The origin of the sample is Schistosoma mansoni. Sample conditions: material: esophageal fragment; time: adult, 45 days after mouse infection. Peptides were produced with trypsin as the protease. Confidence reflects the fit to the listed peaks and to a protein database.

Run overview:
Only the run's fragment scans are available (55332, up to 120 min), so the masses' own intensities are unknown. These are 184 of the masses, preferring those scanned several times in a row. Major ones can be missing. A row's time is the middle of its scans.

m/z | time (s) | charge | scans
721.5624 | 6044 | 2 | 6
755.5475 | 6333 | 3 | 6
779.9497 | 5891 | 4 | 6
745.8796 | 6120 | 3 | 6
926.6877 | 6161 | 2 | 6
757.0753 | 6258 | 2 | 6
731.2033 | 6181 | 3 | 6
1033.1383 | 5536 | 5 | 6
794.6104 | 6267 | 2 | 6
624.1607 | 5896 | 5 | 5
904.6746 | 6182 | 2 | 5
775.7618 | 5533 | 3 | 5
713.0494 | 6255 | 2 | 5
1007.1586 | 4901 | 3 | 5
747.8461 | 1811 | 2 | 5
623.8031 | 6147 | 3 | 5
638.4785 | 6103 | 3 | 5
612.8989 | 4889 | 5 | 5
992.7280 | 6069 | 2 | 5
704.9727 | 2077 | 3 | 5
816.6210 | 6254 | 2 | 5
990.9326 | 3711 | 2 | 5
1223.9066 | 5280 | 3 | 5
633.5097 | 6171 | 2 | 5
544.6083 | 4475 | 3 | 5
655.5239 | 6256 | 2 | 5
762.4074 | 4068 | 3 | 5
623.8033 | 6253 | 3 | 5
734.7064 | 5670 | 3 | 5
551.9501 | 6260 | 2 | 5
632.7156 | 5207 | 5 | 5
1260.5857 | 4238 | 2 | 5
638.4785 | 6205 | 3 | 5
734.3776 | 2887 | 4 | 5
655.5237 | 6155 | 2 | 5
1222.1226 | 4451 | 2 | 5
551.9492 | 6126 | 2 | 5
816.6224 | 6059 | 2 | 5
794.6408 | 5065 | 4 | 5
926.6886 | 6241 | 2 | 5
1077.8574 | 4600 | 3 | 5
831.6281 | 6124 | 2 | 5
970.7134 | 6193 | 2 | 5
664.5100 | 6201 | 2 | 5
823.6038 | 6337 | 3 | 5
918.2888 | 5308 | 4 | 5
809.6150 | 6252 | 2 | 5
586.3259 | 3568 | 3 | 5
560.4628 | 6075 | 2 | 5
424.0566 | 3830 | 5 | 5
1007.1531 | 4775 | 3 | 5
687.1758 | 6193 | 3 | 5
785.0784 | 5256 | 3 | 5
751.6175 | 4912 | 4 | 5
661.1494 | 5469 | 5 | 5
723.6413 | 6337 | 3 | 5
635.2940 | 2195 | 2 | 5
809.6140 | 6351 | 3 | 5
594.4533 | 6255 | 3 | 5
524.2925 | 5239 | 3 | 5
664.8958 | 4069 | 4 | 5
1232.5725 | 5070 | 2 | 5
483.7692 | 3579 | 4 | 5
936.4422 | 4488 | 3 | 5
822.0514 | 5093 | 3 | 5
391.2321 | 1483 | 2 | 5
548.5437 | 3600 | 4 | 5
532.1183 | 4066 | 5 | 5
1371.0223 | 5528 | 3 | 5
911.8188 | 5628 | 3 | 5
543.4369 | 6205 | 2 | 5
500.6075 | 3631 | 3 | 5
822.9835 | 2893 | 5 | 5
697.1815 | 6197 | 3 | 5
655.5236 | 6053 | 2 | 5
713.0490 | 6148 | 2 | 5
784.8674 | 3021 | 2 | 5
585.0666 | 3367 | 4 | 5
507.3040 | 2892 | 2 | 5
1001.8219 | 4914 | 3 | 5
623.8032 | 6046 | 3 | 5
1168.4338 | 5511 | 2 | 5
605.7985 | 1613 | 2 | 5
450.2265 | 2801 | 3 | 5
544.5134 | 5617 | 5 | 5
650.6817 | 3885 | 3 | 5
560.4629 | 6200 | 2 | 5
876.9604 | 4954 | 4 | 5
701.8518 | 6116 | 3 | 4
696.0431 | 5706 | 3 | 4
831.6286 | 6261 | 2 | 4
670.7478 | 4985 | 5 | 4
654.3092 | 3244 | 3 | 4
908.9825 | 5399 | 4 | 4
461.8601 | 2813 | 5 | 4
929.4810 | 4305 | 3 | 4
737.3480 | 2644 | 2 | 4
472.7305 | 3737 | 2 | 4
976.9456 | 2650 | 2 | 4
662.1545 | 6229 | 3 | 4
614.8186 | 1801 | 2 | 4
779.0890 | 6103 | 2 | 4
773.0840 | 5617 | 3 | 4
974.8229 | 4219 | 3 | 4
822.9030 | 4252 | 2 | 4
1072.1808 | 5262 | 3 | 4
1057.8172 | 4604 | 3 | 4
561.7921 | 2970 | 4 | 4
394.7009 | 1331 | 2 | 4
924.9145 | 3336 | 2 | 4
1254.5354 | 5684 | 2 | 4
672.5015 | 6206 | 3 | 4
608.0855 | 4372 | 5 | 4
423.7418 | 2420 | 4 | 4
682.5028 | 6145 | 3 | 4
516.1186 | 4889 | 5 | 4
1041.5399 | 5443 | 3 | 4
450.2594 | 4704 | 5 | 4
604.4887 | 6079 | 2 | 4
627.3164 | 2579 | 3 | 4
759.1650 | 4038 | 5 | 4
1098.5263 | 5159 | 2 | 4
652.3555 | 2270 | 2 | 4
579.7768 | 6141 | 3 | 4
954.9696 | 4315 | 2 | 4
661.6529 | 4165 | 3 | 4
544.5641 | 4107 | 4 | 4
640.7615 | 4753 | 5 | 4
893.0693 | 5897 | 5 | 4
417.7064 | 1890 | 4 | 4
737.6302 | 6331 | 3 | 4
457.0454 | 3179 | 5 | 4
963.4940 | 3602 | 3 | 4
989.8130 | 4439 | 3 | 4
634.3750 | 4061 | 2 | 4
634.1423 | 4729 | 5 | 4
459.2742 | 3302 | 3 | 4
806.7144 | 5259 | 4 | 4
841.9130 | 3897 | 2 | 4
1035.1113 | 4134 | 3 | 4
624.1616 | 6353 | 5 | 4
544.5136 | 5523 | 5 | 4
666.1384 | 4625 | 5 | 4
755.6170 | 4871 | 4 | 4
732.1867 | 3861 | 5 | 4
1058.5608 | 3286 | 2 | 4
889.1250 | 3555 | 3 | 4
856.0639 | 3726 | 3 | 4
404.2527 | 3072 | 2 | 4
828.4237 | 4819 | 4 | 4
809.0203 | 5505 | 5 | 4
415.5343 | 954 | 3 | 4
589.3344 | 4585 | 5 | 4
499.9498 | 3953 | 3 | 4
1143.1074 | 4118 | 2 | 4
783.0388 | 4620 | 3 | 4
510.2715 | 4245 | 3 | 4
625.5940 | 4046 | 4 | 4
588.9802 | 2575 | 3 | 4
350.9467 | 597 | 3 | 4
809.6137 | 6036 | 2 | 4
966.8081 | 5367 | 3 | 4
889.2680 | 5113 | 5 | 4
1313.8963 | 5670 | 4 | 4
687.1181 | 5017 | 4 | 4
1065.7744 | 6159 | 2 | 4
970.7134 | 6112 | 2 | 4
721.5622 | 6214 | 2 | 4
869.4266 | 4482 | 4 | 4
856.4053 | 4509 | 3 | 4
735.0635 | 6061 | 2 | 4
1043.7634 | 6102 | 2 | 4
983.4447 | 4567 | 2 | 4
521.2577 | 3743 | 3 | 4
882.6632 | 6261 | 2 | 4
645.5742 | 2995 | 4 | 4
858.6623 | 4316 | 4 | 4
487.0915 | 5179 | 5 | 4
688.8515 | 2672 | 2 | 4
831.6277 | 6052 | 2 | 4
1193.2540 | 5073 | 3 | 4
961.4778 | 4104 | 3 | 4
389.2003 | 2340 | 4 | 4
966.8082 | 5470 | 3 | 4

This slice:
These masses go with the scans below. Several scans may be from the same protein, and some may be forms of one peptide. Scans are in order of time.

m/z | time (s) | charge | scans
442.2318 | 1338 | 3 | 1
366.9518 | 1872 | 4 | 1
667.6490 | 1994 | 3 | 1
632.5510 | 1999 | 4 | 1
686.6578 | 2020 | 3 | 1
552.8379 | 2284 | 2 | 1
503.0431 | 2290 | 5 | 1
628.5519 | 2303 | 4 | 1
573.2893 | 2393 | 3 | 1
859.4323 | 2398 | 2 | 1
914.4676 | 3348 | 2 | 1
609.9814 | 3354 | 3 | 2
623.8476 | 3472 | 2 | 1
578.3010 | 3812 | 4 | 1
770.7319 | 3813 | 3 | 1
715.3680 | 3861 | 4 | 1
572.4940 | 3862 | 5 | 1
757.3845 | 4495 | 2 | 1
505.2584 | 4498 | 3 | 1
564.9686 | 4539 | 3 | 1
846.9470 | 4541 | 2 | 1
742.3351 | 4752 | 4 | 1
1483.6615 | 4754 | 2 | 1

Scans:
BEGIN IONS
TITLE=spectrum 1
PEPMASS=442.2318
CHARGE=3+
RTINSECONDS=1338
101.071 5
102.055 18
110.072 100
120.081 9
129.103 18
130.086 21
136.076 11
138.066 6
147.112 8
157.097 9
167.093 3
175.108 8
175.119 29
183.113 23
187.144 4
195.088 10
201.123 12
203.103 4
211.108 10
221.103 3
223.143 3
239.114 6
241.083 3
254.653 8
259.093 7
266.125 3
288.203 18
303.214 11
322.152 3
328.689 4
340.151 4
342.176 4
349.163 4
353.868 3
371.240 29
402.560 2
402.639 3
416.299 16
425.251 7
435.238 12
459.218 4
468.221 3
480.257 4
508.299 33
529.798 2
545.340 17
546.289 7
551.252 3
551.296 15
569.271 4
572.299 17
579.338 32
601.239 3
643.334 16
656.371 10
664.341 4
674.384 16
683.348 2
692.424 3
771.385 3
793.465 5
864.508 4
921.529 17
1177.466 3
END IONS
Fragment assignments:
- y1+ +R, 175.119
- y2+ +I, 288.203
- y3+ +M[Oxidation], 435.238
- y4+ +H, 572.299
- y5+ +A, 643.334
- b2+ +TT, 203.103
- b5+ +HGA, 468.221
- b6+ +T, 569.271
- y3-CH4SO+, 371.240
- y4-CH4SO+, 508.299
- y5-CH4SO+, 579.338
- y6-CH4SO+, 692.424
- y7-CH4SO+, 793.465
- y8-CH4SO+, 864.508
- y9-CH4SO+, 921.529
- b3-H2O+, 322.152
- b6-H2O+, 551.252
- b7-H2O+, 664.341
- a2+, 175.108
- int HGA, 266.125
- imm(H), 110.072
Top hit: TTHGATLAHM[Oxidation]IR - 99%
Source protein: Taurocyamine kinase (Smp_194770, P16641)

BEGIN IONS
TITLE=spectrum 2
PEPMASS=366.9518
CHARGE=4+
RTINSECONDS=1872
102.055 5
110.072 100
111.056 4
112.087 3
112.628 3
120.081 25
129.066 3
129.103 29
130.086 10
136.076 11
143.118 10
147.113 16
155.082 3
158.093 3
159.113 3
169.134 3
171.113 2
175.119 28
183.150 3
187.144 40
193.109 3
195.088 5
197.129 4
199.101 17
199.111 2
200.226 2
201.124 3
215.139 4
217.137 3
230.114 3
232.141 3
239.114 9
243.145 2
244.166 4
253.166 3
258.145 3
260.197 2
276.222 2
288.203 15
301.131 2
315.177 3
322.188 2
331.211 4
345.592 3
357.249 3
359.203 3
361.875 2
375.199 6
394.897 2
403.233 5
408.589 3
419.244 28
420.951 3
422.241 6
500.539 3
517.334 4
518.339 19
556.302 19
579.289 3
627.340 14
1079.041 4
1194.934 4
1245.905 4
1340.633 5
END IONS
Fragment assignments:
- y1+ +R, 175.119
- y2+ +I, 288.203
- y3+ +M, 419.244
- y4+ +H, 556.302
- y5+ +A, 627.340
- b3+ +RTT, 359.203
- y1-NH3+, 158.093
- a3+, 331.211
- int GAT, 230.114
- int LAH, 322.188
- imm(H), 110.072
- imm(R-NH3), 112.087
Top hit: RTTHGATLAHMIR - 90%
Source protein: Taurocyamine kinase (Smp_194770, P16641)

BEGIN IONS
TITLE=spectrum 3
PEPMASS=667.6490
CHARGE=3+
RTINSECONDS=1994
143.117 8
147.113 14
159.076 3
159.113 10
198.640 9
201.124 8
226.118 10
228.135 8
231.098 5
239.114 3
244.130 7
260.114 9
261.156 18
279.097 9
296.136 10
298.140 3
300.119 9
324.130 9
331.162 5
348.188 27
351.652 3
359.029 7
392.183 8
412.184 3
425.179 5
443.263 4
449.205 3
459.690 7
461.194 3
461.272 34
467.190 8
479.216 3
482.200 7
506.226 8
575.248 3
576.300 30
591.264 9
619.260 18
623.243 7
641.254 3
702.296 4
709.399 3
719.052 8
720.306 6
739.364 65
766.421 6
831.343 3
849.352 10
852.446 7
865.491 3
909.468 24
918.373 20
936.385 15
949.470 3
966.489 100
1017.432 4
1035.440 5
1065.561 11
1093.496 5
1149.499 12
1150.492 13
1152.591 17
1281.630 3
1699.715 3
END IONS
Fragment assignments:
- y1+ +K, 147.113
- y2+ +N, 261.156
- y3+ +S, 348.188
- y4+ +L, 461.272
- y5+ +D, 576.300
- y6+ +Y, 739.364
- y7+ +I, 852.446
- y8+ +G, 909.468
- y9+ +G, 966.489
- y10+ +V, 1065.561
- y11+ +S, 1152.591
- y12+ +E, 1281.630
- b2+ +GT, 159.076
- b3+ +H, 296.136
- b5+ +GE, 482.200
- b6+ +H, 619.260
- b7+ +T, 720.306
- b8+ +E, 849.352
- b8++, 425.179
- b9+ +S, 936.385
- b10+ +V, 1035.440
- b12+ +GG, 1149.499
- b12++, 575.248
- y2-NH3+, 244.130
- y3-NH3+, 331.162
- y4-H2O+, 443.263
- y9-NH3+, 949.470
- b7-H2O+, 702.296
- b7-H2O++, 351.652
- b8-H2O+, 831.343
- b9-H2O+, 918.373
- b9-H2O++, 459.690
- b10-H2O+, 1017.432
- a6+, 591.264
- int LS, 201.124
- int GGI, 228.135
- int TE, 231.098
- int TH, 239.114
- int YD, 279.097
- int HGE, 324.130
- int IYD, 392.183
- int GIYD, 449.205
- int YDLS, 479.216
- b12+ isotope, 1150.492
Top hit: GTHGEHTESVGGIYDLSNK - 99%
Source protein: Taurocyamine kinase (Smp_194770, P16641)

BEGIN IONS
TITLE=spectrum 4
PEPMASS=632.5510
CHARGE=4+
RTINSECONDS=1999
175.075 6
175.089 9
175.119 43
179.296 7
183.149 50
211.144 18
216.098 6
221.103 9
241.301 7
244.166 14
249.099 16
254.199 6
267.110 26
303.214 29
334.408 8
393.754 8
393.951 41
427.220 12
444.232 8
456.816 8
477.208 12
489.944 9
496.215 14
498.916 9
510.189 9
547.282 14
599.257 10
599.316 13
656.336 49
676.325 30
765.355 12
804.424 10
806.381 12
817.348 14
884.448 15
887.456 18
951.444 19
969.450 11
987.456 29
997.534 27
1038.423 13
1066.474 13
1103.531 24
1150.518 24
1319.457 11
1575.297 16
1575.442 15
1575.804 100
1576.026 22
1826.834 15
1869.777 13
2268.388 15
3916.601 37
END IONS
Fragment assignments:
- y2+ +RK, 303.214
- y4+ +ED, 547.282
- y5+ +E, 676.325
- y6+ +K, 804.424
- y7+ +M[Oxidation], 951.444
- y8+ +D, 1066.474
- b10+, 987.456
- b11+ +Y, 1150.518
- y7-CH4SO+, 887.456
- y9-CH4SO+, 1103.531
- b9-H2O+, 806.381
- b10-H2O+, 969.450
- a3+, 244.166
- int PLTD, 427.220
Top hit: GLTGEHAGTYYPLTDM[Oxidation]KEEDRK - 90%
Source protein: Taurocyamine kinase (Smp_194770, P16641)

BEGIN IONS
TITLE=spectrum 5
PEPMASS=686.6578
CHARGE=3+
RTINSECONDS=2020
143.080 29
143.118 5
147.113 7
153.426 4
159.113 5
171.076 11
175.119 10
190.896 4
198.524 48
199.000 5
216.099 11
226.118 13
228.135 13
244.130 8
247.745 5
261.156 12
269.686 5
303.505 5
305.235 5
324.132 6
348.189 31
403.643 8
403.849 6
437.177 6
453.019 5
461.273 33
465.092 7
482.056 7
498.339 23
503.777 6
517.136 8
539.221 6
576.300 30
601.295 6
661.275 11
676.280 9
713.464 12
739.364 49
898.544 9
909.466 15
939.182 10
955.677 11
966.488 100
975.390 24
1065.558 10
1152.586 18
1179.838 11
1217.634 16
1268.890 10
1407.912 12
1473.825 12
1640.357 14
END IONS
Compared with scan 3, the neutral mass is about 57.03 Da heavier. Recurring here: that scan's y3+, y4+, y5+, y6+, y8+, y9+, y10+ and y11+. Shifted by that mass: scan 3's b2+ to 216.099, b5+ to 539.221, b6+ to 676.280.
Fragment assignments:
- y1+ +K, 147.113
- y2+ +N, 261.156
- y3+ +S, 348.189
- y4+ +L, 461.273
- y5+ +D, 576.300
- y6+ +Y, 739.364
- y8+ +GI, 909.466
- y9+ +G, 966.488
- y10+ +V, 1065.558
- y11+ +S, 1152.586
- b2+ +[Carbamidomethyl]-GT, 216.099
- b5+ +HGE, 539.221
- b6+ +H, 676.280
- y2-NH3+, 244.130
- b9-H2O+, 975.390
- int GGI, 228.135
- int HGE, 324.132
Top hit: [Carbamidomethyl]-GTHGEHTESVGGIYDLSNK - 65%
Source protein: Taurocyamine kinase (Smp_194770, P16641), if the peptide is right

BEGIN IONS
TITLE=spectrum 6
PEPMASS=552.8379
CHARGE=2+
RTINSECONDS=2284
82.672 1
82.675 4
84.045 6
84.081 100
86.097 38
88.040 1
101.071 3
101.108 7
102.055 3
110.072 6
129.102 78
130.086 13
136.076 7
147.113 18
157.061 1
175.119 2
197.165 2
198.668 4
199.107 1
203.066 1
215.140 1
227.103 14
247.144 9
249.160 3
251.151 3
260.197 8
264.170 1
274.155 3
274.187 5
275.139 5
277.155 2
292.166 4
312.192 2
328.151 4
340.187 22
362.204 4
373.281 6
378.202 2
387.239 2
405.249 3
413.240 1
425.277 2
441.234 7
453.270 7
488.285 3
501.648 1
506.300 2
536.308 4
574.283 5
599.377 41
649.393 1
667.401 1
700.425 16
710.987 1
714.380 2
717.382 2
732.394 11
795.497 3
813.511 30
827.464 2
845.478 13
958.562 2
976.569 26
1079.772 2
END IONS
Fragment assignments:
- y1+ +K, 147.113
- y2+ +I, 260.197
- y3+ +I, 373.281
- y5+ +PE, 599.377
- y6+ +T, 700.425
- y7+ +L, 813.511
- y8+ +Y, 976.569
- b2+ +KY, 292.166
- b3+ +L, 405.249
- b4+ +T, 506.300
- b6+ +PE, 732.394
- b7+ +I, 845.478
- b8+ +I, 958.562
- y1-H2O+, 129.102
- y1-NH3+, 130.086
- y7-H2O+, 795.497
- b2-H2O+, 274.155
- b2-NH3+, 275.139
- b3-H2O+, 387.239
- b4-H2O+, 488.285
- b6-H2O+, 714.380
- b7-H2O+, 827.464
- a1+, 101.108
- a2+, 264.170
- int TP, 199.107
- int LT, 215.140
- int PE, 227.103
- int YL-CO, 249.160
- int YL, 277.155
- int LTP, 312.192
- int TPE, 328.151
- int PEI, 340.187
- int YLT, 378.202
- int LTPE, 441.234
- int PEII, 453.270
- imm(E-H2O), 84.045
- imm(K-NH3), 84.081
- imm(L/I), 86.097
- imm(E), 102.055
- imm(Y), 136.076
Top hit: KYLTPEIIK - 99%
Source protein: Taurocyamine kinase (Smp_194770, P16641)

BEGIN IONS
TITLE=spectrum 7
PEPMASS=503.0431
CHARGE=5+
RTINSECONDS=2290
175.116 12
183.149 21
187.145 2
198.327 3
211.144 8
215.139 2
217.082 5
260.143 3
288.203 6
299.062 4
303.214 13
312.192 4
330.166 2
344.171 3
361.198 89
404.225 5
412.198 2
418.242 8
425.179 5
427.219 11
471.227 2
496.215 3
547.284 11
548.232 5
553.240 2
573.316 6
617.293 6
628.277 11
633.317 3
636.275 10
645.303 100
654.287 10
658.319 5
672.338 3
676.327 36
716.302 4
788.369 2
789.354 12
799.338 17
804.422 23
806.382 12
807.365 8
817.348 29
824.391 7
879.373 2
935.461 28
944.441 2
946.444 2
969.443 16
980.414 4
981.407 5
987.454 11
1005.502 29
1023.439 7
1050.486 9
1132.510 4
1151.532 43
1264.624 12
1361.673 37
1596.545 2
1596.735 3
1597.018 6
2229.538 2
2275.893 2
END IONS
Compared with scan 4, this peptide measures about 16.00 Da lighter. Recurring here: that scan's b10+, y2+, y4+, y5+ and y6+. Shifted by that mass: scan 4's y7+ to 935.461, y8+ to 1050.486.
Fragment assignments:
- y2+ +RK, 303.214
- y3+ +D, 418.242
- y4+ +E, 547.284
- y5+ +E, 676.327
- y6+ +K, 804.422
- y7+ +M, 935.461
- y8+ +D, 1050.486
- y9+ +T, 1151.532
- y10+ +L, 1264.624
- y11+ +P, 1361.673
- b9+, 824.391
- b10+ +Y, 987.454
- y5-H2O+, 658.319
- y11-H2O++, 672.338
- b9-H2O+, 806.382
- b10-H2O+, 969.443
- b11-H2O+, 1132.510
- int PLT, 312.192
- int LTD, 330.166
- int TGEH, 425.179
- int PLTD, 427.219
Top hit: GLTGEHAGTYYPLTDMKEEDRK - 99%
Source protein: Taurocyamine kinase (Smp_194770, P16641)

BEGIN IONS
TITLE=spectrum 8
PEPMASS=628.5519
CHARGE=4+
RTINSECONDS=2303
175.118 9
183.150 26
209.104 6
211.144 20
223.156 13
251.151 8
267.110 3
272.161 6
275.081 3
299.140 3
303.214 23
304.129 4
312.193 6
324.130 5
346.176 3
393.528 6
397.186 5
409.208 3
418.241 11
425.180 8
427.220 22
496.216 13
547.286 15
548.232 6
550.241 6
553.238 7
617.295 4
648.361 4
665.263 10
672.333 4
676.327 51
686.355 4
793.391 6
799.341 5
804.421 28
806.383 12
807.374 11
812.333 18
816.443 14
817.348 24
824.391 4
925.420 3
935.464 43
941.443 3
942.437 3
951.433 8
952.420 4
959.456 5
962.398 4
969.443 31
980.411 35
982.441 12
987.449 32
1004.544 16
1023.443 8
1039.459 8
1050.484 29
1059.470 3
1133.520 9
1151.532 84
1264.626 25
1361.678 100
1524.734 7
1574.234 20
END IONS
Same neutral mass as scan 7, at another charge and at about the same time. Recurring here: scan 7's y4+, y5+, y6+, y7+, y8+, y9+, y10+ and y11+.
Fragment assignments:
- y2+ +RK, 303.214
- y3+ +D, 418.241
- y4+ +E, 547.286
- y5+ +E, 676.327
- y6+ +K, 804.421
- y7+ +M, 935.464
- y8+ +D, 1050.484
- y9+ +T, 1151.532
- y10+ +L, 1264.626
- y11+ +P, 1361.678
- y12+ +Y, 1524.734
- b3+ +GLT, 272.161
- b9+, 824.391
- b10+ +Y, 987.449
- y9-H2O+, 1133.520
- y11-H2O++, 672.333
- b9-H2O+, 806.383
- b10-H2O+, 969.443
- a10+, 959.456
- int PL-CO, 183.150
- int HA, 209.104
- int PL, 211.144
- int EH, 267.110
- int PLT, 312.193
- int GEH, 324.130
- int TGEH, 425.180
- int PLTD, 427.220
- int PLTDMK, 686.355
Top hit: GLTGEHAGTYYPLTDMKEEDRK - 99%
Source protein: Taurocyamine kinase (Smp_194770, P16641)

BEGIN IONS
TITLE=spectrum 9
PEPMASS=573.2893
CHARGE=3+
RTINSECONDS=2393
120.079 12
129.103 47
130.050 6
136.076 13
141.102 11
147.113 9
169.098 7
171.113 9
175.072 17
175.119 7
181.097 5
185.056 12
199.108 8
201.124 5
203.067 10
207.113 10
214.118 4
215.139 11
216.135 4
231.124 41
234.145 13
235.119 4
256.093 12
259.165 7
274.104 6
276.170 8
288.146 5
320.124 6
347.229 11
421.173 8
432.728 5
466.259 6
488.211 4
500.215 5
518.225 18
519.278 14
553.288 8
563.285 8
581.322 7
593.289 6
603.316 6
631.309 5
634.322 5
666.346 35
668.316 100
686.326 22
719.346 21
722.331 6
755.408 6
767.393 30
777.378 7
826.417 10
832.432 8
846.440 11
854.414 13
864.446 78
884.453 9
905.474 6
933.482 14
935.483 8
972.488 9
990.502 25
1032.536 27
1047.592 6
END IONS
Fragment assignments:
- y1+ +K, 147.113
- y2+ +S, 234.145
- y3+ +L, 347.229
- y5+ +GD, 519.278
- y6+ +F, 666.346
- y7+ +T, 767.393
- y8+ +P, 864.446
- y8++, 432.728
- y9+ +A, 935.483
- y10+ +P, 1032.536
- b2+ +DS, 203.067
- b3+ +A, 274.104
- b4+ +F, 421.173
- b6+ +KH, 686.326
- b8+ +PA, 854.414
- y1-H2O+, 129.103
- y2-H2O+, 216.135
- y8-H2O+, 846.440
- b2-H2O+, 185.056
- b3-H2O+, 256.093
- b6-H2O+, 668.316
- b15-H2O++, 777.378
- a2+, 175.072
- a8+, 826.417
- int PA-CO, 141.102
- int PA, 169.098
- int PT-CO, 171.113
- int PT-H2O, 181.097
- int PT, 199.108
- int LS, 201.124
- int HP, 235.119
- int FK, 276.170
- int FGD, 320.124
- int PTFGD, 518.225
- int PTFGDL, 631.309
- imm(F), 120.079
Top hit: DSAFKHPAPTFGDLSK - 99%
Source protein: Taurocyamine kinase (Smp_194770, P16641)
Probably co-isolated: IRQLEDELESTETR [z=3] - y1+ 175.119, y5+ 593.289, y6+ 722.331, b6+ 755.408, b7+ 884.453

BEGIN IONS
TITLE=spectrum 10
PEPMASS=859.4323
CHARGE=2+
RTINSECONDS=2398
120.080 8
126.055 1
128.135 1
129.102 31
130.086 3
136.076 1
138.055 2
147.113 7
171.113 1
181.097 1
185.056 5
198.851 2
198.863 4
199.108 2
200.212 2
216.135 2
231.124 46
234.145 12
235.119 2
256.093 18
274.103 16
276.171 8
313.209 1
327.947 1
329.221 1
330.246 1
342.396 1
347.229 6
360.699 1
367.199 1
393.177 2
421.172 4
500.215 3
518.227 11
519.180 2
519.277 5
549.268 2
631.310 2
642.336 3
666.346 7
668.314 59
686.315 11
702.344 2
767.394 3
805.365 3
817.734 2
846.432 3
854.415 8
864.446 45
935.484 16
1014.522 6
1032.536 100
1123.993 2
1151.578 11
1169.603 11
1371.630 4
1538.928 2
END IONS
The same neutral mass as scan 9, at another charge and at about the same time. The peaks in common include that scan's y2+, y3+, y5+, y6+, y7+, y8+, y9+ and y10+.
Fragment assignments:
- y1+ +K, 147.113
- y2+ +S, 234.145
- y3+ +L, 347.229
- y5+ +GD, 519.277
- y6+ +F, 666.346
- y7+ +T, 767.394
- y8+ +P, 864.446
- y9+ +A, 935.484
- y10+ +P, 1032.536
- y11+ +H, 1169.603
- b3+ +DSA, 274.103
- b4+ +F, 421.172
- b5+ +K, 549.268
- b8+ +HPA, 854.415
- b13+, 1371.630
- y1-H2O+, 129.102
- y1-NH3+, 130.086
- y2-H2O+, 216.135
- y3-H2O+, 329.221
- y8-H2O+, 846.432
- y10-H2O+, 1014.522
- y11-H2O+, 1151.578
- b2-H2O+, 185.056
- b3-H2O+, 256.093
- b6-H2O+, 668.314
- a4+, 393.177
- int PT-CO, 171.113
- int PT-H2O, 181.097
- int PT, 199.108
- int HP, 235.119
- int FK, 276.171
- int PAPT, 367.199
- int PTFGD, 518.227
- int PTFGDL, 631.310
- imm(F), 120.080
Top hit: DSAFKHPAPTFGDLSK - 99%
Source protein: Taurocyamine kinase (Smp_194770, P16641)

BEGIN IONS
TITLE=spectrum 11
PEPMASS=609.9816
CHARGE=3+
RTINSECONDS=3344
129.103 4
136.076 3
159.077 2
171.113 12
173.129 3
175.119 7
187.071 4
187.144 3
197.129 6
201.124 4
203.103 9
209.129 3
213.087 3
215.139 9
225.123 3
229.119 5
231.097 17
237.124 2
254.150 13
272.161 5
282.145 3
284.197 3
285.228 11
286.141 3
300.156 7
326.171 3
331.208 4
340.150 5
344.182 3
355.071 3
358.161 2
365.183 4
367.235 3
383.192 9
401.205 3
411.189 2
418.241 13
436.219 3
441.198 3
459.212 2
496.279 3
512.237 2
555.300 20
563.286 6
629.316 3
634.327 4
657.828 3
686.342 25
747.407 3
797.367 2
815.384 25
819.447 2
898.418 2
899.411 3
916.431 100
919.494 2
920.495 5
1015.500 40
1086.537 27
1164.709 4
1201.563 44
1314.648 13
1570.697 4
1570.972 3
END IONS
Fragment assignments:
- y1+ +R, 175.119
- y3+ +GV, 331.208
- y4+ +S, 418.241
- y5+ +H, 555.300
- y6+ +M, 686.342
- y7+ +E, 815.384
- y8+ +T, 916.431
- y9+ +V, 1015.500
- y10+ +A, 1086.537
- y11+ +D, 1201.563
- y12+ +L, 1314.648
- y12++, 657.828
- b2+ +LG, 171.113
- b3+ +L, 284.197
- y7-H2O+, 797.367
- y8-H2O+, 898.418
- y8-NH3+, 899.411
- b4-H2O+, 367.235
- b5-H2O+, 496.279
- int DA-CO, 159.077
- int VT-CO, 173.129
- int DA, 187.071
- int LT-CO, 187.144
- int LT-H2O, 197.129
- int VT, 201.124
- int TE-CO, 203.103
- int TE-H2O, 213.087
- int LT, 215.139
- int LD, 229.119
- int TE, 231.097
- int GLT-H2O, 254.150
- int GLT, 272.161
- int DAV, 286.141
- int LDA, 300.156
- int LTE-H2O, 326.171
- int ELD-H2O, 340.150
- int LTE, 344.182
- int ELD, 358.161
- int GLTE, 401.205
- int TELD, 459.212
Top hit: LGLTELDAVTEMHSGVR - 99%
Source protein: Taurocyamine kinase (Smp_194770, P16641)

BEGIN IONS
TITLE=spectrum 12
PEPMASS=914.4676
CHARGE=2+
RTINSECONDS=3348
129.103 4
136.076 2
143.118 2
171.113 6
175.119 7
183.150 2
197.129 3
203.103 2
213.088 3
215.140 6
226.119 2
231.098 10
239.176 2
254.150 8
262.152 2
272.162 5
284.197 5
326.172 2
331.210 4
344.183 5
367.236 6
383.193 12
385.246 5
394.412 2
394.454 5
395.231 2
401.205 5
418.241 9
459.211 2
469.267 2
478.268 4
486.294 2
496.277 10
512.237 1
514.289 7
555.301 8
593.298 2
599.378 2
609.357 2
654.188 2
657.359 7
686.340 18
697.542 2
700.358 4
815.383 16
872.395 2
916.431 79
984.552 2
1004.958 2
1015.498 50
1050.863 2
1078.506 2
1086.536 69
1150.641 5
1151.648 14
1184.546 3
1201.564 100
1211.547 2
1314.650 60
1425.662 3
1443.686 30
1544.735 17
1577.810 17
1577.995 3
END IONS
The same neutral mass as scan 11, in a different charge state and at about the same time. Recurring here: that scan's y5+, y6+, y7+, y8+, y9+, y10+, y11+ and y12+.
Fragment assignments:
- y1+ +R, 175.119
- y3+ +GV, 331.210
- y4+ +S, 418.241
- y5+ +H, 555.301
- y6+ +M, 686.340
- y7+ +E, 815.383
- y8+ +T, 916.431
- y9+ +V, 1015.498
- y10+ +A, 1086.536
- y11+ +D, 1201.564
- y12+ +L, 1314.650
- y13+ +E, 1443.686
- y14+ +T, 1544.735
- b2+ +LG, 171.113
- b3+ +L, 284.197
- b4+ +T, 385.246
- b5+ +E, 514.289
- y11-NH3+, 1184.546
- b4-H2O+, 367.236
- b5-H2O+, 496.277
- b6-H2O+, 609.357
- a2+, 143.118
- a5+, 486.294
- int LT-H2O, 197.129
- int TE-CO, 203.103
- int TE-H2O, 213.088
- int LT, 215.140
- int TE, 231.098
- int GLT-H2O, 254.150
- int GLT, 272.162
- int LTE-H2O, 326.172
- int LTE, 344.183
- int GLTE, 401.205
- int TELD, 459.211
Top hit: LGLTELDAVTEMHSGVR - 99%
Source protein: Taurocyamine kinase (Smp_194770, P16641)

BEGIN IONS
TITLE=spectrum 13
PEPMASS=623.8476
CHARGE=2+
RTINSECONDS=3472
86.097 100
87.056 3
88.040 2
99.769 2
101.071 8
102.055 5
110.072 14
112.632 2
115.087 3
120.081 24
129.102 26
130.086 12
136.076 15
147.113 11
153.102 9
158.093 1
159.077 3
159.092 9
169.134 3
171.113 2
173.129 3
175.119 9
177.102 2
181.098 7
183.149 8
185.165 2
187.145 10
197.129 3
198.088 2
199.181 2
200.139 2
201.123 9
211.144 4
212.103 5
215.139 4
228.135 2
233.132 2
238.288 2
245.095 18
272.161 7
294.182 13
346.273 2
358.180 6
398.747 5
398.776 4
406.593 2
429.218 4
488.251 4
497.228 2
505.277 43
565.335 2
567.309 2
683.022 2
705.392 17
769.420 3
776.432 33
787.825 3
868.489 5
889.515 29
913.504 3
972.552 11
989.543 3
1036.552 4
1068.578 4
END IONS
Fragment assignments:
- y1+ +K, 147.113
- y2+ +F, 294.182
- y4+ +PN, 505.277
- y6+ +SL, 705.392
- y7+ +A, 776.432
- y8+ +L, 889.515
- y9+ +M[Oxidation], 1036.552
- y10++ +P, 567.309
- b2+ +IP, 211.144
- b3+ +M[Oxidation], 358.180
- y1-H2O+, 129.102
- y1-NH3+, 130.086
- y4-NH3+, 488.251
- y9-CH4SO+, 972.552
- b6-CH4SO+, 565.335
- a2+, 183.149
- int AS, 159.077
- int SL-CO, 173.129
- int SL, 201.123
- int PN, 212.103
- int PM[Oxidation], 245.095
- int LAS, 272.161
- int PM[Oxidation]LA, 429.218
- imm(L/I), 86.097
- imm(N), 87.056
- imm(F), 120.081
Top hit: IPM[Oxidation]LASLPNFK - 99%
Source protein: Taurocyamine kinase (Smp_194770, P16641)

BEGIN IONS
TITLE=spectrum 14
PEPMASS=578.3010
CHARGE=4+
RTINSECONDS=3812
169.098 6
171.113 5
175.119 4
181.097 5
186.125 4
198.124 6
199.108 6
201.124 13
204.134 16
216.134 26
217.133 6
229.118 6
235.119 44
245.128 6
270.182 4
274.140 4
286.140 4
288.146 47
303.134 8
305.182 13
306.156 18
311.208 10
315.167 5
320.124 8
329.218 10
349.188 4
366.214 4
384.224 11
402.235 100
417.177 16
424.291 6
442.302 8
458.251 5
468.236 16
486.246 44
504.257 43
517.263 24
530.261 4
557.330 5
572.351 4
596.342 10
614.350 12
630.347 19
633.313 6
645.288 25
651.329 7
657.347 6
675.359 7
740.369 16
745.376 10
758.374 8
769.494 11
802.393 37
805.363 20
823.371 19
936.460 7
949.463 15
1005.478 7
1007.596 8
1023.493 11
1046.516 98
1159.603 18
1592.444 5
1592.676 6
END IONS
Fragment assignments:
- y2+ +GK, 204.134
- y3+ +T, 305.182
- y4+ +P, 402.235
- y5+ +D, 517.263
- y6+ +L, 630.347
- y7+ +D, 745.376
- y8+ +G, 802.393
- y9+ +F, 949.463
- y10+ +P, 1046.516
- y11+ +L, 1159.603
- b2+ +HP, 235.119
- b3+ +A, 306.156
- b5+ +PT, 504.257
- b6+ +F, 651.329
- b8+ +GD, 823.371
- b9+ +L, 936.460
- b10+ +S, 1023.493
- y2-H2O+, 186.125
- y4-H2O+, 384.224
- b3-H2O+, 288.146
- b5-H2O+, 486.246
- b6-H2O+, 633.313
- b8-H2O+, 805.363
- b10-H2O+, 1005.478
- int PA, 169.098
- int PT-CO, 171.113
- int PT-H2O, 181.097
- int SK-H2O, 198.124
- int PT, 199.108
- int LS, 201.124
- int SK, 216.134
- int PF-CO, 217.133
- int DL, 229.118
- int PF, 245.128
- int GDL, 286.140
- int LSK-H2O, 311.208
- int FGD, 320.124
- int LSK, 329.218
- int PFGD, 417.177
- int LSKL, 442.302
- int PFGDL, 530.261
- int PFGDLD, 645.288
Top hit: HPAPTFGDLSKLPFGDLDPTGK - 99%
Source protein: Taurocyamine kinase (Smp_194770, P16641)

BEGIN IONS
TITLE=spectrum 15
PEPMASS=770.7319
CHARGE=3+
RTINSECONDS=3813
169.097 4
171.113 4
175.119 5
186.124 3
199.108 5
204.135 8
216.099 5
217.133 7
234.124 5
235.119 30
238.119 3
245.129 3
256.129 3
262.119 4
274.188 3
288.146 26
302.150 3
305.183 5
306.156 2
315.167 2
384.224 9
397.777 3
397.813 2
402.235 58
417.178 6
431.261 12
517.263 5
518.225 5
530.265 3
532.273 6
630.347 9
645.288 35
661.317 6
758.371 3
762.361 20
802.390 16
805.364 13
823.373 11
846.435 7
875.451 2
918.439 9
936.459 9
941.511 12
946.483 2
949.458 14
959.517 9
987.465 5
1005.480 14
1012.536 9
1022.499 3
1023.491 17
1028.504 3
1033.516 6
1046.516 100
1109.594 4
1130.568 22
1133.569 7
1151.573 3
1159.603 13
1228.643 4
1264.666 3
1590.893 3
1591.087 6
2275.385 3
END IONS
The same neutral mass as scan 14, in a different charge state and at about the same time. Recurring here: scan 14's y3+, y4+, y5+, y6+, y8+, y9+, y10+ and y11+.
Fragment assignments:
- y2+ +GK, 204.135
- y3+ +T, 305.183
- y4+ +P, 402.235
- y5+ +D, 517.263
- y6+ +L, 630.347
- y8+ +GD, 802.390
- y9+ +F, 949.458
- y10+ +P, 1046.516
- y11+ +L, 1159.603
- b2+ +HP, 235.119
- b3+ +A, 306.156
- b8+, 823.373
- b9+ +L, 936.459
- b10+ +S, 1023.491
- b12+ +KL, 1264.666
- y2-H2O+, 186.124
- y4-H2O+, 384.224
- y10-H2O+, 1028.504
- b3-H2O+, 288.146
- b8-H2O+, 805.364
- b9-H2O+, 918.439
- b10-H2O+, 1005.480
- b11-H2O+, 1133.569
- int PA, 169.097
- int PT-CO, 171.113
- int PT, 199.108
- int PF-CO, 217.133
- int PTG-H2O, 238.119
- int PF, 245.129
- int PTG, 256.129
- int PFG, 302.150
- int PFGD, 417.178
- int PTFGD, 518.225
- int PFGDL, 530.265
- int PFGDLD, 645.288
Top hit: HPAPTFGDLSKLPFGDLDPTGK - 99%
Source protein: Taurocyamine kinase (Smp_194770, P16641)
Probably co-isolated: NFTNIYAPNHVLHLSNIPSAITEEEVR [z=4] - y1+ 175.119, b2+ 262.119, y2+ 274.188, y4+ 532.273, y5+ 661.317, y6+ 762.361, y7+ 875.451, y8+ 946.483, y9+ 1033.516, y10+ 1130.568

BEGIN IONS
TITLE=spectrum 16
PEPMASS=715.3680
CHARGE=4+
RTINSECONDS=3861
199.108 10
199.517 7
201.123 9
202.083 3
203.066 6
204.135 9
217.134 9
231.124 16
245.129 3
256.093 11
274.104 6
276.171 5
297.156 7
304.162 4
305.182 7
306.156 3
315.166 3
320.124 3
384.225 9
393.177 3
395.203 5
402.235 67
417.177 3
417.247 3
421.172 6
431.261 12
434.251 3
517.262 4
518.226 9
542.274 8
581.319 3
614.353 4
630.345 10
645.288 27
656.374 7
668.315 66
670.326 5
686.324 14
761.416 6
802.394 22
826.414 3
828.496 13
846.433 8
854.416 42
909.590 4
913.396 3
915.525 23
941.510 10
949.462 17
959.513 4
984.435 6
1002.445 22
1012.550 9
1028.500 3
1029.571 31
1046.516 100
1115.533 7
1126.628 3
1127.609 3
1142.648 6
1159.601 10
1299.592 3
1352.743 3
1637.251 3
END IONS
Against scan 14, this peptide measures about 548.27 Da heavier. Shared peaks include that scan's y3+, y4+, y5+, y6+, y8+, y9+, y10+ and y11+. Moved by the same mass: scan 14's b3+ to 854.416 (b8+ here).
Fragment assignments:
- y2+ +GK, 204.135
- y3+ +T, 305.182
- y4+ +P, 402.235
- y5+ +D, 517.262
- y6+ +L, 630.345
- y8+ +GD, 802.394
- y9+ +F, 949.462
- y10+ +P, 1046.516
- y11+ +L, 1159.601
- b2+ +DS, 203.066
- b3+ +A, 274.104
- b4+ +F, 421.172
- b6+ +KH, 686.324
- b8+ +PA, 854.416
- y4-H2O+, 384.225
- y10-H2O+, 1028.500
- b3-H2O+, 256.093
- b6-H2O+, 668.315
- a4+, 393.177
- int PT, 199.108
- int LS, 201.123
- int PF-CO, 217.134
- int PF, 245.129
- int FK, 276.171
- int HPA, 306.156
- int FGD, 320.124
- int PFGD, 417.177
- int KHPA, 434.251
- int PTFGD, 518.226
- int PFGDLD, 645.288
Top hit: DSAFKHPAPTFGDLSKLPFGDLDPTGK - 99%
Source protein: Taurocyamine kinase (Smp_194770, P16641)

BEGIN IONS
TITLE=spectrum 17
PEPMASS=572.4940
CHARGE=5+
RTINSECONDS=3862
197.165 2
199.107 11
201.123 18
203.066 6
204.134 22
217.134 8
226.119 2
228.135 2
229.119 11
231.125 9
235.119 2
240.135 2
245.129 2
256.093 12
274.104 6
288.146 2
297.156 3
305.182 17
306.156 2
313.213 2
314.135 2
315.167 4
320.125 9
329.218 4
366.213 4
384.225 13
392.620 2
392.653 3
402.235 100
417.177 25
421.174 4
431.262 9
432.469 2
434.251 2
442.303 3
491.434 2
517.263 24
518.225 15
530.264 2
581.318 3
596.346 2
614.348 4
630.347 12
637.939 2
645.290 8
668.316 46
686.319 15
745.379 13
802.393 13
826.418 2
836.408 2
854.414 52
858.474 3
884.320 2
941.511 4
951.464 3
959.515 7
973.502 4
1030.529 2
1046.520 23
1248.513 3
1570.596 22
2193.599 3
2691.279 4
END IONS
The same neutral mass as scan 16, at another charge and at about the same time. Recurring here: scan 16's b8+, y2+, y3+, y4+, y5+, y6+, y8+ and y10+.
Fragment assignments:
- y2+ +GK, 204.134
- y3+ +T, 305.182
- y4+ +P, 402.235
- y5+ +D, 517.263
- y6+ +L, 630.347
- y7+ +D, 745.379
- y8+ +G, 802.393
- y10+ +PF, 1046.520
- b2+ +DS, 203.066
- b3+ +A, 274.104
- b4+ +F, 421.174
- b6+ +KH, 686.319
- b8+ +PA, 854.414
- b9+ +P, 951.464
- y4-H2O+, 384.225
- b3-H2O+, 256.093
- b6-H2O+, 668.316
- b8-H2O+, 836.408
- a8+, 826.418
- int PT, 199.107
- int LS, 201.123
- int PF-CO, 217.134
- int DL, 229.119
- int HP, 235.119
- int PF, 245.129
- int HPA, 306.156
- int DPT, 314.135
- int FGD, 320.125
- int LSK, 329.218
- int PFGD, 417.177
- int KHPA, 434.251
- int LSKL, 442.303
- int PTFGD, 518.225
- int PFGDL, 530.264
- int PFGDLD, 645.290
Top hit: DSAFKHPAPTFGDLSKLPFGDLDPTGK - 99%
Source protein: Taurocyamine kinase (Smp_194770, P16641)

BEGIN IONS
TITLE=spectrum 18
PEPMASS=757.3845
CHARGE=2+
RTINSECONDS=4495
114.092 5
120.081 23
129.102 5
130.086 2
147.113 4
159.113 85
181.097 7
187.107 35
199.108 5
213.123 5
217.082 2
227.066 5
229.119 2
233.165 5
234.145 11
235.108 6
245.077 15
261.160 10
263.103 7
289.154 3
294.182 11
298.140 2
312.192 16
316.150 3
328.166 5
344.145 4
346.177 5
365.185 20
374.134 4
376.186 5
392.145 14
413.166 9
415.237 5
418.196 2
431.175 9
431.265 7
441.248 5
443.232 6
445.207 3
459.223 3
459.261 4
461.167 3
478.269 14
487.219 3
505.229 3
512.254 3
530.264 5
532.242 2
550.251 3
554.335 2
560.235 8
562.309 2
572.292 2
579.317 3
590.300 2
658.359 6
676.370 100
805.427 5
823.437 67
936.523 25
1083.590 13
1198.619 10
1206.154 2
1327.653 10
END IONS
Fragment assignments:
- y1+ +K, 147.113
- y2+ +S, 234.145
- y3+ +M, 365.185
- y4+ +I, 478.269
- y5+ +T, 579.317
- y6+ +P, 676.370
- y7+ +F, 823.437
- y8+ +L, 936.523
- y9+ +F, 1083.590
- y10+ +D, 1198.619
- y11+ +E, 1327.653
- b2+ +SV, 187.107
- b3+ +E, 316.150
- b4+ +D, 431.175
- y1-H2O+, 129.102
- y1-NH3+, 130.086
- y6-H2O+, 658.359
- y7-H2O+, 805.427
- b3-H2O+, 298.140
- b4-H2O+, 413.166
- b5-H2O+, 560.235
- a2+, 159.113
- int PT-H2O, 181.097
- int PT, 199.108
- int ED-CO, 217.082
- int ED-H2O, 227.066
- int VE, 229.119
- int FL-CO, 233.165
- int DF-CO, 235.108
- int ED, 245.077
- int FL, 261.160
- int DF, 263.103
- int PTI-H2O, 294.182
- int PTI, 312.192
- int FPT-H2O, 328.166
- int VED, 344.145
- int FPT, 346.177
- int EDF-H2O, 374.134
- int DFL, 376.186
- int EDF, 392.145
- int PTIM, 443.232
- int LFPT, 459.261
- int EDFL, 505.229
- int PTIMS, 530.264
- imm(F), 120.081
Top hit: SVEDFLFPTIMSK - 99%
Source protein: Taurocyamine kinase (Smp_194770, P16641)

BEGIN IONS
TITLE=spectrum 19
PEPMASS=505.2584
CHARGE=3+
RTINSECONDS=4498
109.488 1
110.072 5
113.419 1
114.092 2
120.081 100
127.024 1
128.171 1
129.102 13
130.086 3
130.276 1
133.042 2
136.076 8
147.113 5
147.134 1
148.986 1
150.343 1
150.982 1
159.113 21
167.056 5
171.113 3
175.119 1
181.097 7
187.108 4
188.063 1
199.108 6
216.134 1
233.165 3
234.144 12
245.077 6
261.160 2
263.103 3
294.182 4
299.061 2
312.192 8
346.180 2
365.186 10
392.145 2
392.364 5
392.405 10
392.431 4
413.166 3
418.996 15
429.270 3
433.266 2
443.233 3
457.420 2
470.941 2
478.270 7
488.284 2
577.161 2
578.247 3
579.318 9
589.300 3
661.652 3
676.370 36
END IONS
The same neutral mass as scan 18, at another charge and at about the same time. Shared peaks include that scan's b2+, y1+, y2+, y3+, y4+, y5+ and y6+.
Fragment assignments:
- y1+ +K, 147.113
- y2+ +S, 234.144
- y3+ +M, 365.186
- y4+ +I, 478.270
- y5+ +T, 579.318
- y6+ +P, 676.370
- b2+ +SV, 187.108
- b5+ +EDF, 578.247
- y1-H2O+, 129.102
- y1-NH3+, 130.086
- y2-H2O+, 216.134
- b4-H2O+, 413.166
- a2+, 159.113
- int PT-CO, 171.113
- int PT-H2O, 181.097
- int PT, 199.108
- int FL-CO, 233.165
- int ED, 245.077
- int FL, 261.160
- int DF, 263.103
- int PTI-H2O, 294.182
- int PTI, 312.192
- int TIM, 346.180
- int EDF, 392.145
- int PTIM, 443.233
- imm(F), 120.081
Top hit: SVEDFLFPTIMSK - 99%
Source protein: Taurocyamine kinase (Smp_194770, P16641)

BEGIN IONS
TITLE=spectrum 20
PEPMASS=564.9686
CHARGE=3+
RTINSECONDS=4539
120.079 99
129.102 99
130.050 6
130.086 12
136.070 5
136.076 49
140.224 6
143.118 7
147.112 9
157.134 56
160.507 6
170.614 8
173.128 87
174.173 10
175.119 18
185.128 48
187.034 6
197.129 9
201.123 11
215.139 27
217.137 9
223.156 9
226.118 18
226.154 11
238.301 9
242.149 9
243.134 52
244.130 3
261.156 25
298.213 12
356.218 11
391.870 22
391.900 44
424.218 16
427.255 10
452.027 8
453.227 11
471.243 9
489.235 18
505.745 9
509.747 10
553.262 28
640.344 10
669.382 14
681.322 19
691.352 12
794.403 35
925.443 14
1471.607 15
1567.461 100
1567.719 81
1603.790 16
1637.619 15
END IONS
Fragment assignments:
- y1+ +K, 147.112
- y2+ +N, 261.156
- y3+ +Y, 424.218
- y4+ +E, 553.262
- y5+ +Q, 681.322
- y6+ +L, 794.403
- y7+ +M, 925.443
- b2+ +AL, 185.128
- b3+ +L, 298.213
- b4+ +E, 427.255
- b6+ +LE, 669.382
- y1-H2O+, 129.102
- y1-NH3+, 130.086
- y2-NH3+, 244.130
- a2+, 157.134
- int LLE, 356.218
- int ELEV, 471.243
- imm(Y), 136.076
Top hit: ALLELEVMLQEYNK - 99%
Source protein: Taurocyamine kinase (Smp_194770, P16641)

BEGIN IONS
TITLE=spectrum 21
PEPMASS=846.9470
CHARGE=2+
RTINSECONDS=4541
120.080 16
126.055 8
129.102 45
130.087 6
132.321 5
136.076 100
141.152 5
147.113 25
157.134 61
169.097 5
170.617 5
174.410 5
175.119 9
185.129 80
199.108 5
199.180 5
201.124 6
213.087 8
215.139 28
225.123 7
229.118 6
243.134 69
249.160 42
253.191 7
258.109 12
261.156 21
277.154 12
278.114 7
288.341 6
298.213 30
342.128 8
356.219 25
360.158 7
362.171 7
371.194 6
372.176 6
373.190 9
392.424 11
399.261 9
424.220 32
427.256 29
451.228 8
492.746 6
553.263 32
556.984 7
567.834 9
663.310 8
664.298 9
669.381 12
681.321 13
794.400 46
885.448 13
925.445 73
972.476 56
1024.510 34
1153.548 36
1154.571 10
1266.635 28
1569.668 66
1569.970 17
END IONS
Same neutral mass as scan 20, in a different charge state and at about the same time. The peaks in common include that scan's b6+, y1+, y2+, y3+, y4+, y5+, y6+ and y7+.
Fragment assignments:
- y1+ +K, 147.113
- y2+ +N, 261.156
- y3+ +Y, 424.220
- y4+ +E, 553.263
- y5+ +Q, 681.321
- y6+ +L, 794.400
- y7+ +M, 925.445
- y8+ +V, 1024.510
- y9+ +E, 1153.548
- y10+ +L, 1266.635
- b2+ +AL, 185.129
- b3+ +L, 298.213
- b4+ +E, 427.256
- b6+ +LE, 669.381
- y1-H2O+, 129.102
- y1-NH3+, 130.087
- y5-H2O+, 663.310
- y5-NH3+, 664.298
- a2+, 157.134
- a4+, 399.261
- int EV-CO, 201.124
- int LE-CO, 215.139
- int LE-H2O, 225.123
- int EV, 229.118
- int LE, 243.134
- int QE, 258.109
- int YN, 278.114
- int LLE, 356.219
- int EVM, 360.158
- int LQE, 371.194
- int ELE, 372.176
- int MLQ, 373.190
- imm(Y), 136.076
Top hit: ALLELEVMLQEYNK - 99%
Source protein: Taurocyamine kinase (Smp_194770, P16641)

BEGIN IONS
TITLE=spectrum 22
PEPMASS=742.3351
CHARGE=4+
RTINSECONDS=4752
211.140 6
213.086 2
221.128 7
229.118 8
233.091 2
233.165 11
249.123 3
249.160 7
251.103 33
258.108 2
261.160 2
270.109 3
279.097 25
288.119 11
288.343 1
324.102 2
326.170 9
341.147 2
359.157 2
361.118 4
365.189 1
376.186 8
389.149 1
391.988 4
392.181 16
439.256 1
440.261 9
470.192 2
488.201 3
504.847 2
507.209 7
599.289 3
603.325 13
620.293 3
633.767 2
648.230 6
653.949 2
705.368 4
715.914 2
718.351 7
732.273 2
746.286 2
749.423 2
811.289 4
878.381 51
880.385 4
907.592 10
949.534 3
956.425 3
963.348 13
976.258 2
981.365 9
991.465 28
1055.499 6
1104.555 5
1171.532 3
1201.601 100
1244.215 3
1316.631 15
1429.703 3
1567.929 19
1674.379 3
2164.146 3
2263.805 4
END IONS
Fragment assignments:
- y4+, 440.261
- y5+ +Y, 603.325
- y6+ +D, 718.351
- y7+ +C[Carbamidomethyl], 878.381
- y8+ +I, 991.465
- y9+ +L, 1104.555
- y10+ +P, 1201.601
- y11+ +D, 1316.631
- y12+ +L, 1429.703
- b3+ +TGE, 288.119
- b4+ +A, 359.157
- b5+ +E, 488.201
- b6+ +C[Carbamidomethyl], 648.230
- b7+ +Y, 811.289
- b3-H2O+, 270.109
- b4-H2O+, 341.147
- b5-H2O+, 470.192
- b9-H2O+, 981.365
- int DP, 213.086
- int TF-CO, 221.128
- int ID, 229.118
- int YS-H2O, 233.091
- int FI-CO, 233.165
- int TF, 249.123
- int YS, 251.103
- int GEA, 258.108
- int FI, 261.160
- int DY, 279.097
- int C[Carbamidomethyl]Y, 324.102
- int LDP, 326.170
- int AEC[Carbamidomethyl], 361.118
- int FID, 376.186
- int IC[Carbamidomethyl]D, 389.149
- int IDY, 392.181
- int LDPL, 439.256
- int DYLD, 507.209
- int PLIC[Carbamidomethyl]D, 599.289
Top hit: TGEAEC[Carbamidomethyl]YSTFIDYLDPLIC[Carbamidomethyl]DYHGVK - 99%
Source protein: Taurocyamine kinase (Smp_194770, P16641)

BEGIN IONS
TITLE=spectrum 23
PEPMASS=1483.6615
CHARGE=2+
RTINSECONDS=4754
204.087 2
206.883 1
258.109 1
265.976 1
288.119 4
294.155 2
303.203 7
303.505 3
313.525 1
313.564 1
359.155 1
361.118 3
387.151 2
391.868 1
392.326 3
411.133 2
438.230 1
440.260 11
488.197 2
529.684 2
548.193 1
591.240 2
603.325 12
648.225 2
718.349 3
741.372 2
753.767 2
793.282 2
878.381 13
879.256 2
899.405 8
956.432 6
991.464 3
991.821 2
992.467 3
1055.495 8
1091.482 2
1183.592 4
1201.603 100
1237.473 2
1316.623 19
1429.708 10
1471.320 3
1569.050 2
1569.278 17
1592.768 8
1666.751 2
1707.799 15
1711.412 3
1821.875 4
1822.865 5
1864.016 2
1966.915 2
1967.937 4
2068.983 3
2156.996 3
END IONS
The same neutral mass as scan 22, at another charge and at about the same time. Recurring here: scan 22's y4+, y5+, y6+, y7+, y8+, y10+, y11+ and y12+.
Fragment assignments:
- y3+ +GVK, 303.203
- y4+ +H, 440.260
- y5+ +Y, 603.325
- y6+ +D, 718.349
- y7+ +C[Carbamidomethyl], 878.381
- y8+ +I, 991.464
- y10+ +PL, 1201.603
- y11+ +D, 1316.623
- y12+ +L, 1429.708
- y13+ +Y, 1592.768
- y14+ +D, 1707.799
- y16+ +FI, 1967.937
- y17+ +T, 2068.983
- b3+ +TGE, 288.119
- b4+ +A, 359.155
- b5+ +E, 488.197
- b6+ +C[Carbamidomethyl], 648.225
- y10-H2O+, 1183.592
- b7-H2O+, 793.282
- int GEA, 258.109
- int HGV, 294.155
- int AEC[Carbamidomethyl], 361.118
- int GEAE, 387.151
- int C[Carbamidomethyl]YS, 411.133
- y8+ isotope, 992.467
Top hit: TGEAEC[Carbamidomethyl]YSTFIDYLDPLIC[Carbamidomethyl]DYHGVK - 99%
Source protein: Taurocyamine kinase (Smp_194770, P16641)

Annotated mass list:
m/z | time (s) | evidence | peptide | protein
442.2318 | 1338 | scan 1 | TTHGATLAHM[Oxidation]IR | Smp_194770
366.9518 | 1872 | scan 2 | RTTHGATLAHMIR | Smp_194770
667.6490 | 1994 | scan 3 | GTHGEHTESVGGIYDLSNK | Smp_194770
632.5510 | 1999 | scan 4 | GLTGEHAGTYYPLTDM[Oxidation]KEEDRK | Smp_194770
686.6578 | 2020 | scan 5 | [Carbamidomethyl]-GTHGEHTESVGGIYDLSNK (uncertain) | Smp_194770, if the peptide is right
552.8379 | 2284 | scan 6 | KYLTPEIIK | Smp_194770
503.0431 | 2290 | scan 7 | GLTGEHAGTYYPLTDMKEEDRK | Smp_194770
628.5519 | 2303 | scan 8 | GLTGEHAGTYYPLTDMKEEDRK | Smp_194770
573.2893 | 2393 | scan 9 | DSAFKHPAPTFGDLSK | Smp_194770
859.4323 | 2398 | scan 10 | DSAFKHPAPTFGDLSK | Smp_194770
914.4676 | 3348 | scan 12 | LGLTELDAVTEMHSGVR | Smp_194770
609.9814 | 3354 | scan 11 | LGLTELDAVTEMHSGVR | Smp_194770
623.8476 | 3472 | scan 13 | IPM[Oxidation]LASLPNFK | Smp_194770
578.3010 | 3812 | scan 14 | HPAPTFGDLSKLPFGDLDPTGK | Smp_194770
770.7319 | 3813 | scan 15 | HPAPTFGDLSKLPFGDLDPTGK | Smp_194770
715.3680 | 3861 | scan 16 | DSAFKHPAPTFGDLSKLPFGDLDPTGK | Smp_194770
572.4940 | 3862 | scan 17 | DSAFKHPAPTFGDLSKLPFGDLDPTGK | Smp_194770
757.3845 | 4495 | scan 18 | SVEDFLFPTIMSK | Smp_194770
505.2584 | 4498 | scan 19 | SVEDFLFPTIMSK | Smp_194770
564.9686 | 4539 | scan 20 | ALLELEVMLQEYNK | Smp_194770
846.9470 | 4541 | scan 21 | ALLELEVMLQEYNK | Smp_194770
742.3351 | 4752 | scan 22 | TGEAEC[Carbamidomethyl]YSTFIDYLDPLIC[Carbamidomethyl]DYHGVK | Smp_194770
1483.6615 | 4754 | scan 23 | TGEAEC[Carbamidomethyl]YSTFIDYLDPLIC[Carbamidomethyl]DYHGVK | Smp_194770

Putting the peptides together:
- Scans 1, 2, 3, 4, 6, 7, 8, 9, 10, 11, 12, 13, 14, 15, 16, 17, 18, 19, 20, 21, 22 and 23: 13 peptides of Taurocyamine kinase (Smp_194770, P16641). These scans cover residues 314-324, 336-354, 357-387, 418-426, 432-444, 457-508, 520-532 and 548-569 of its 746 residues. Scan 5 may belong here too.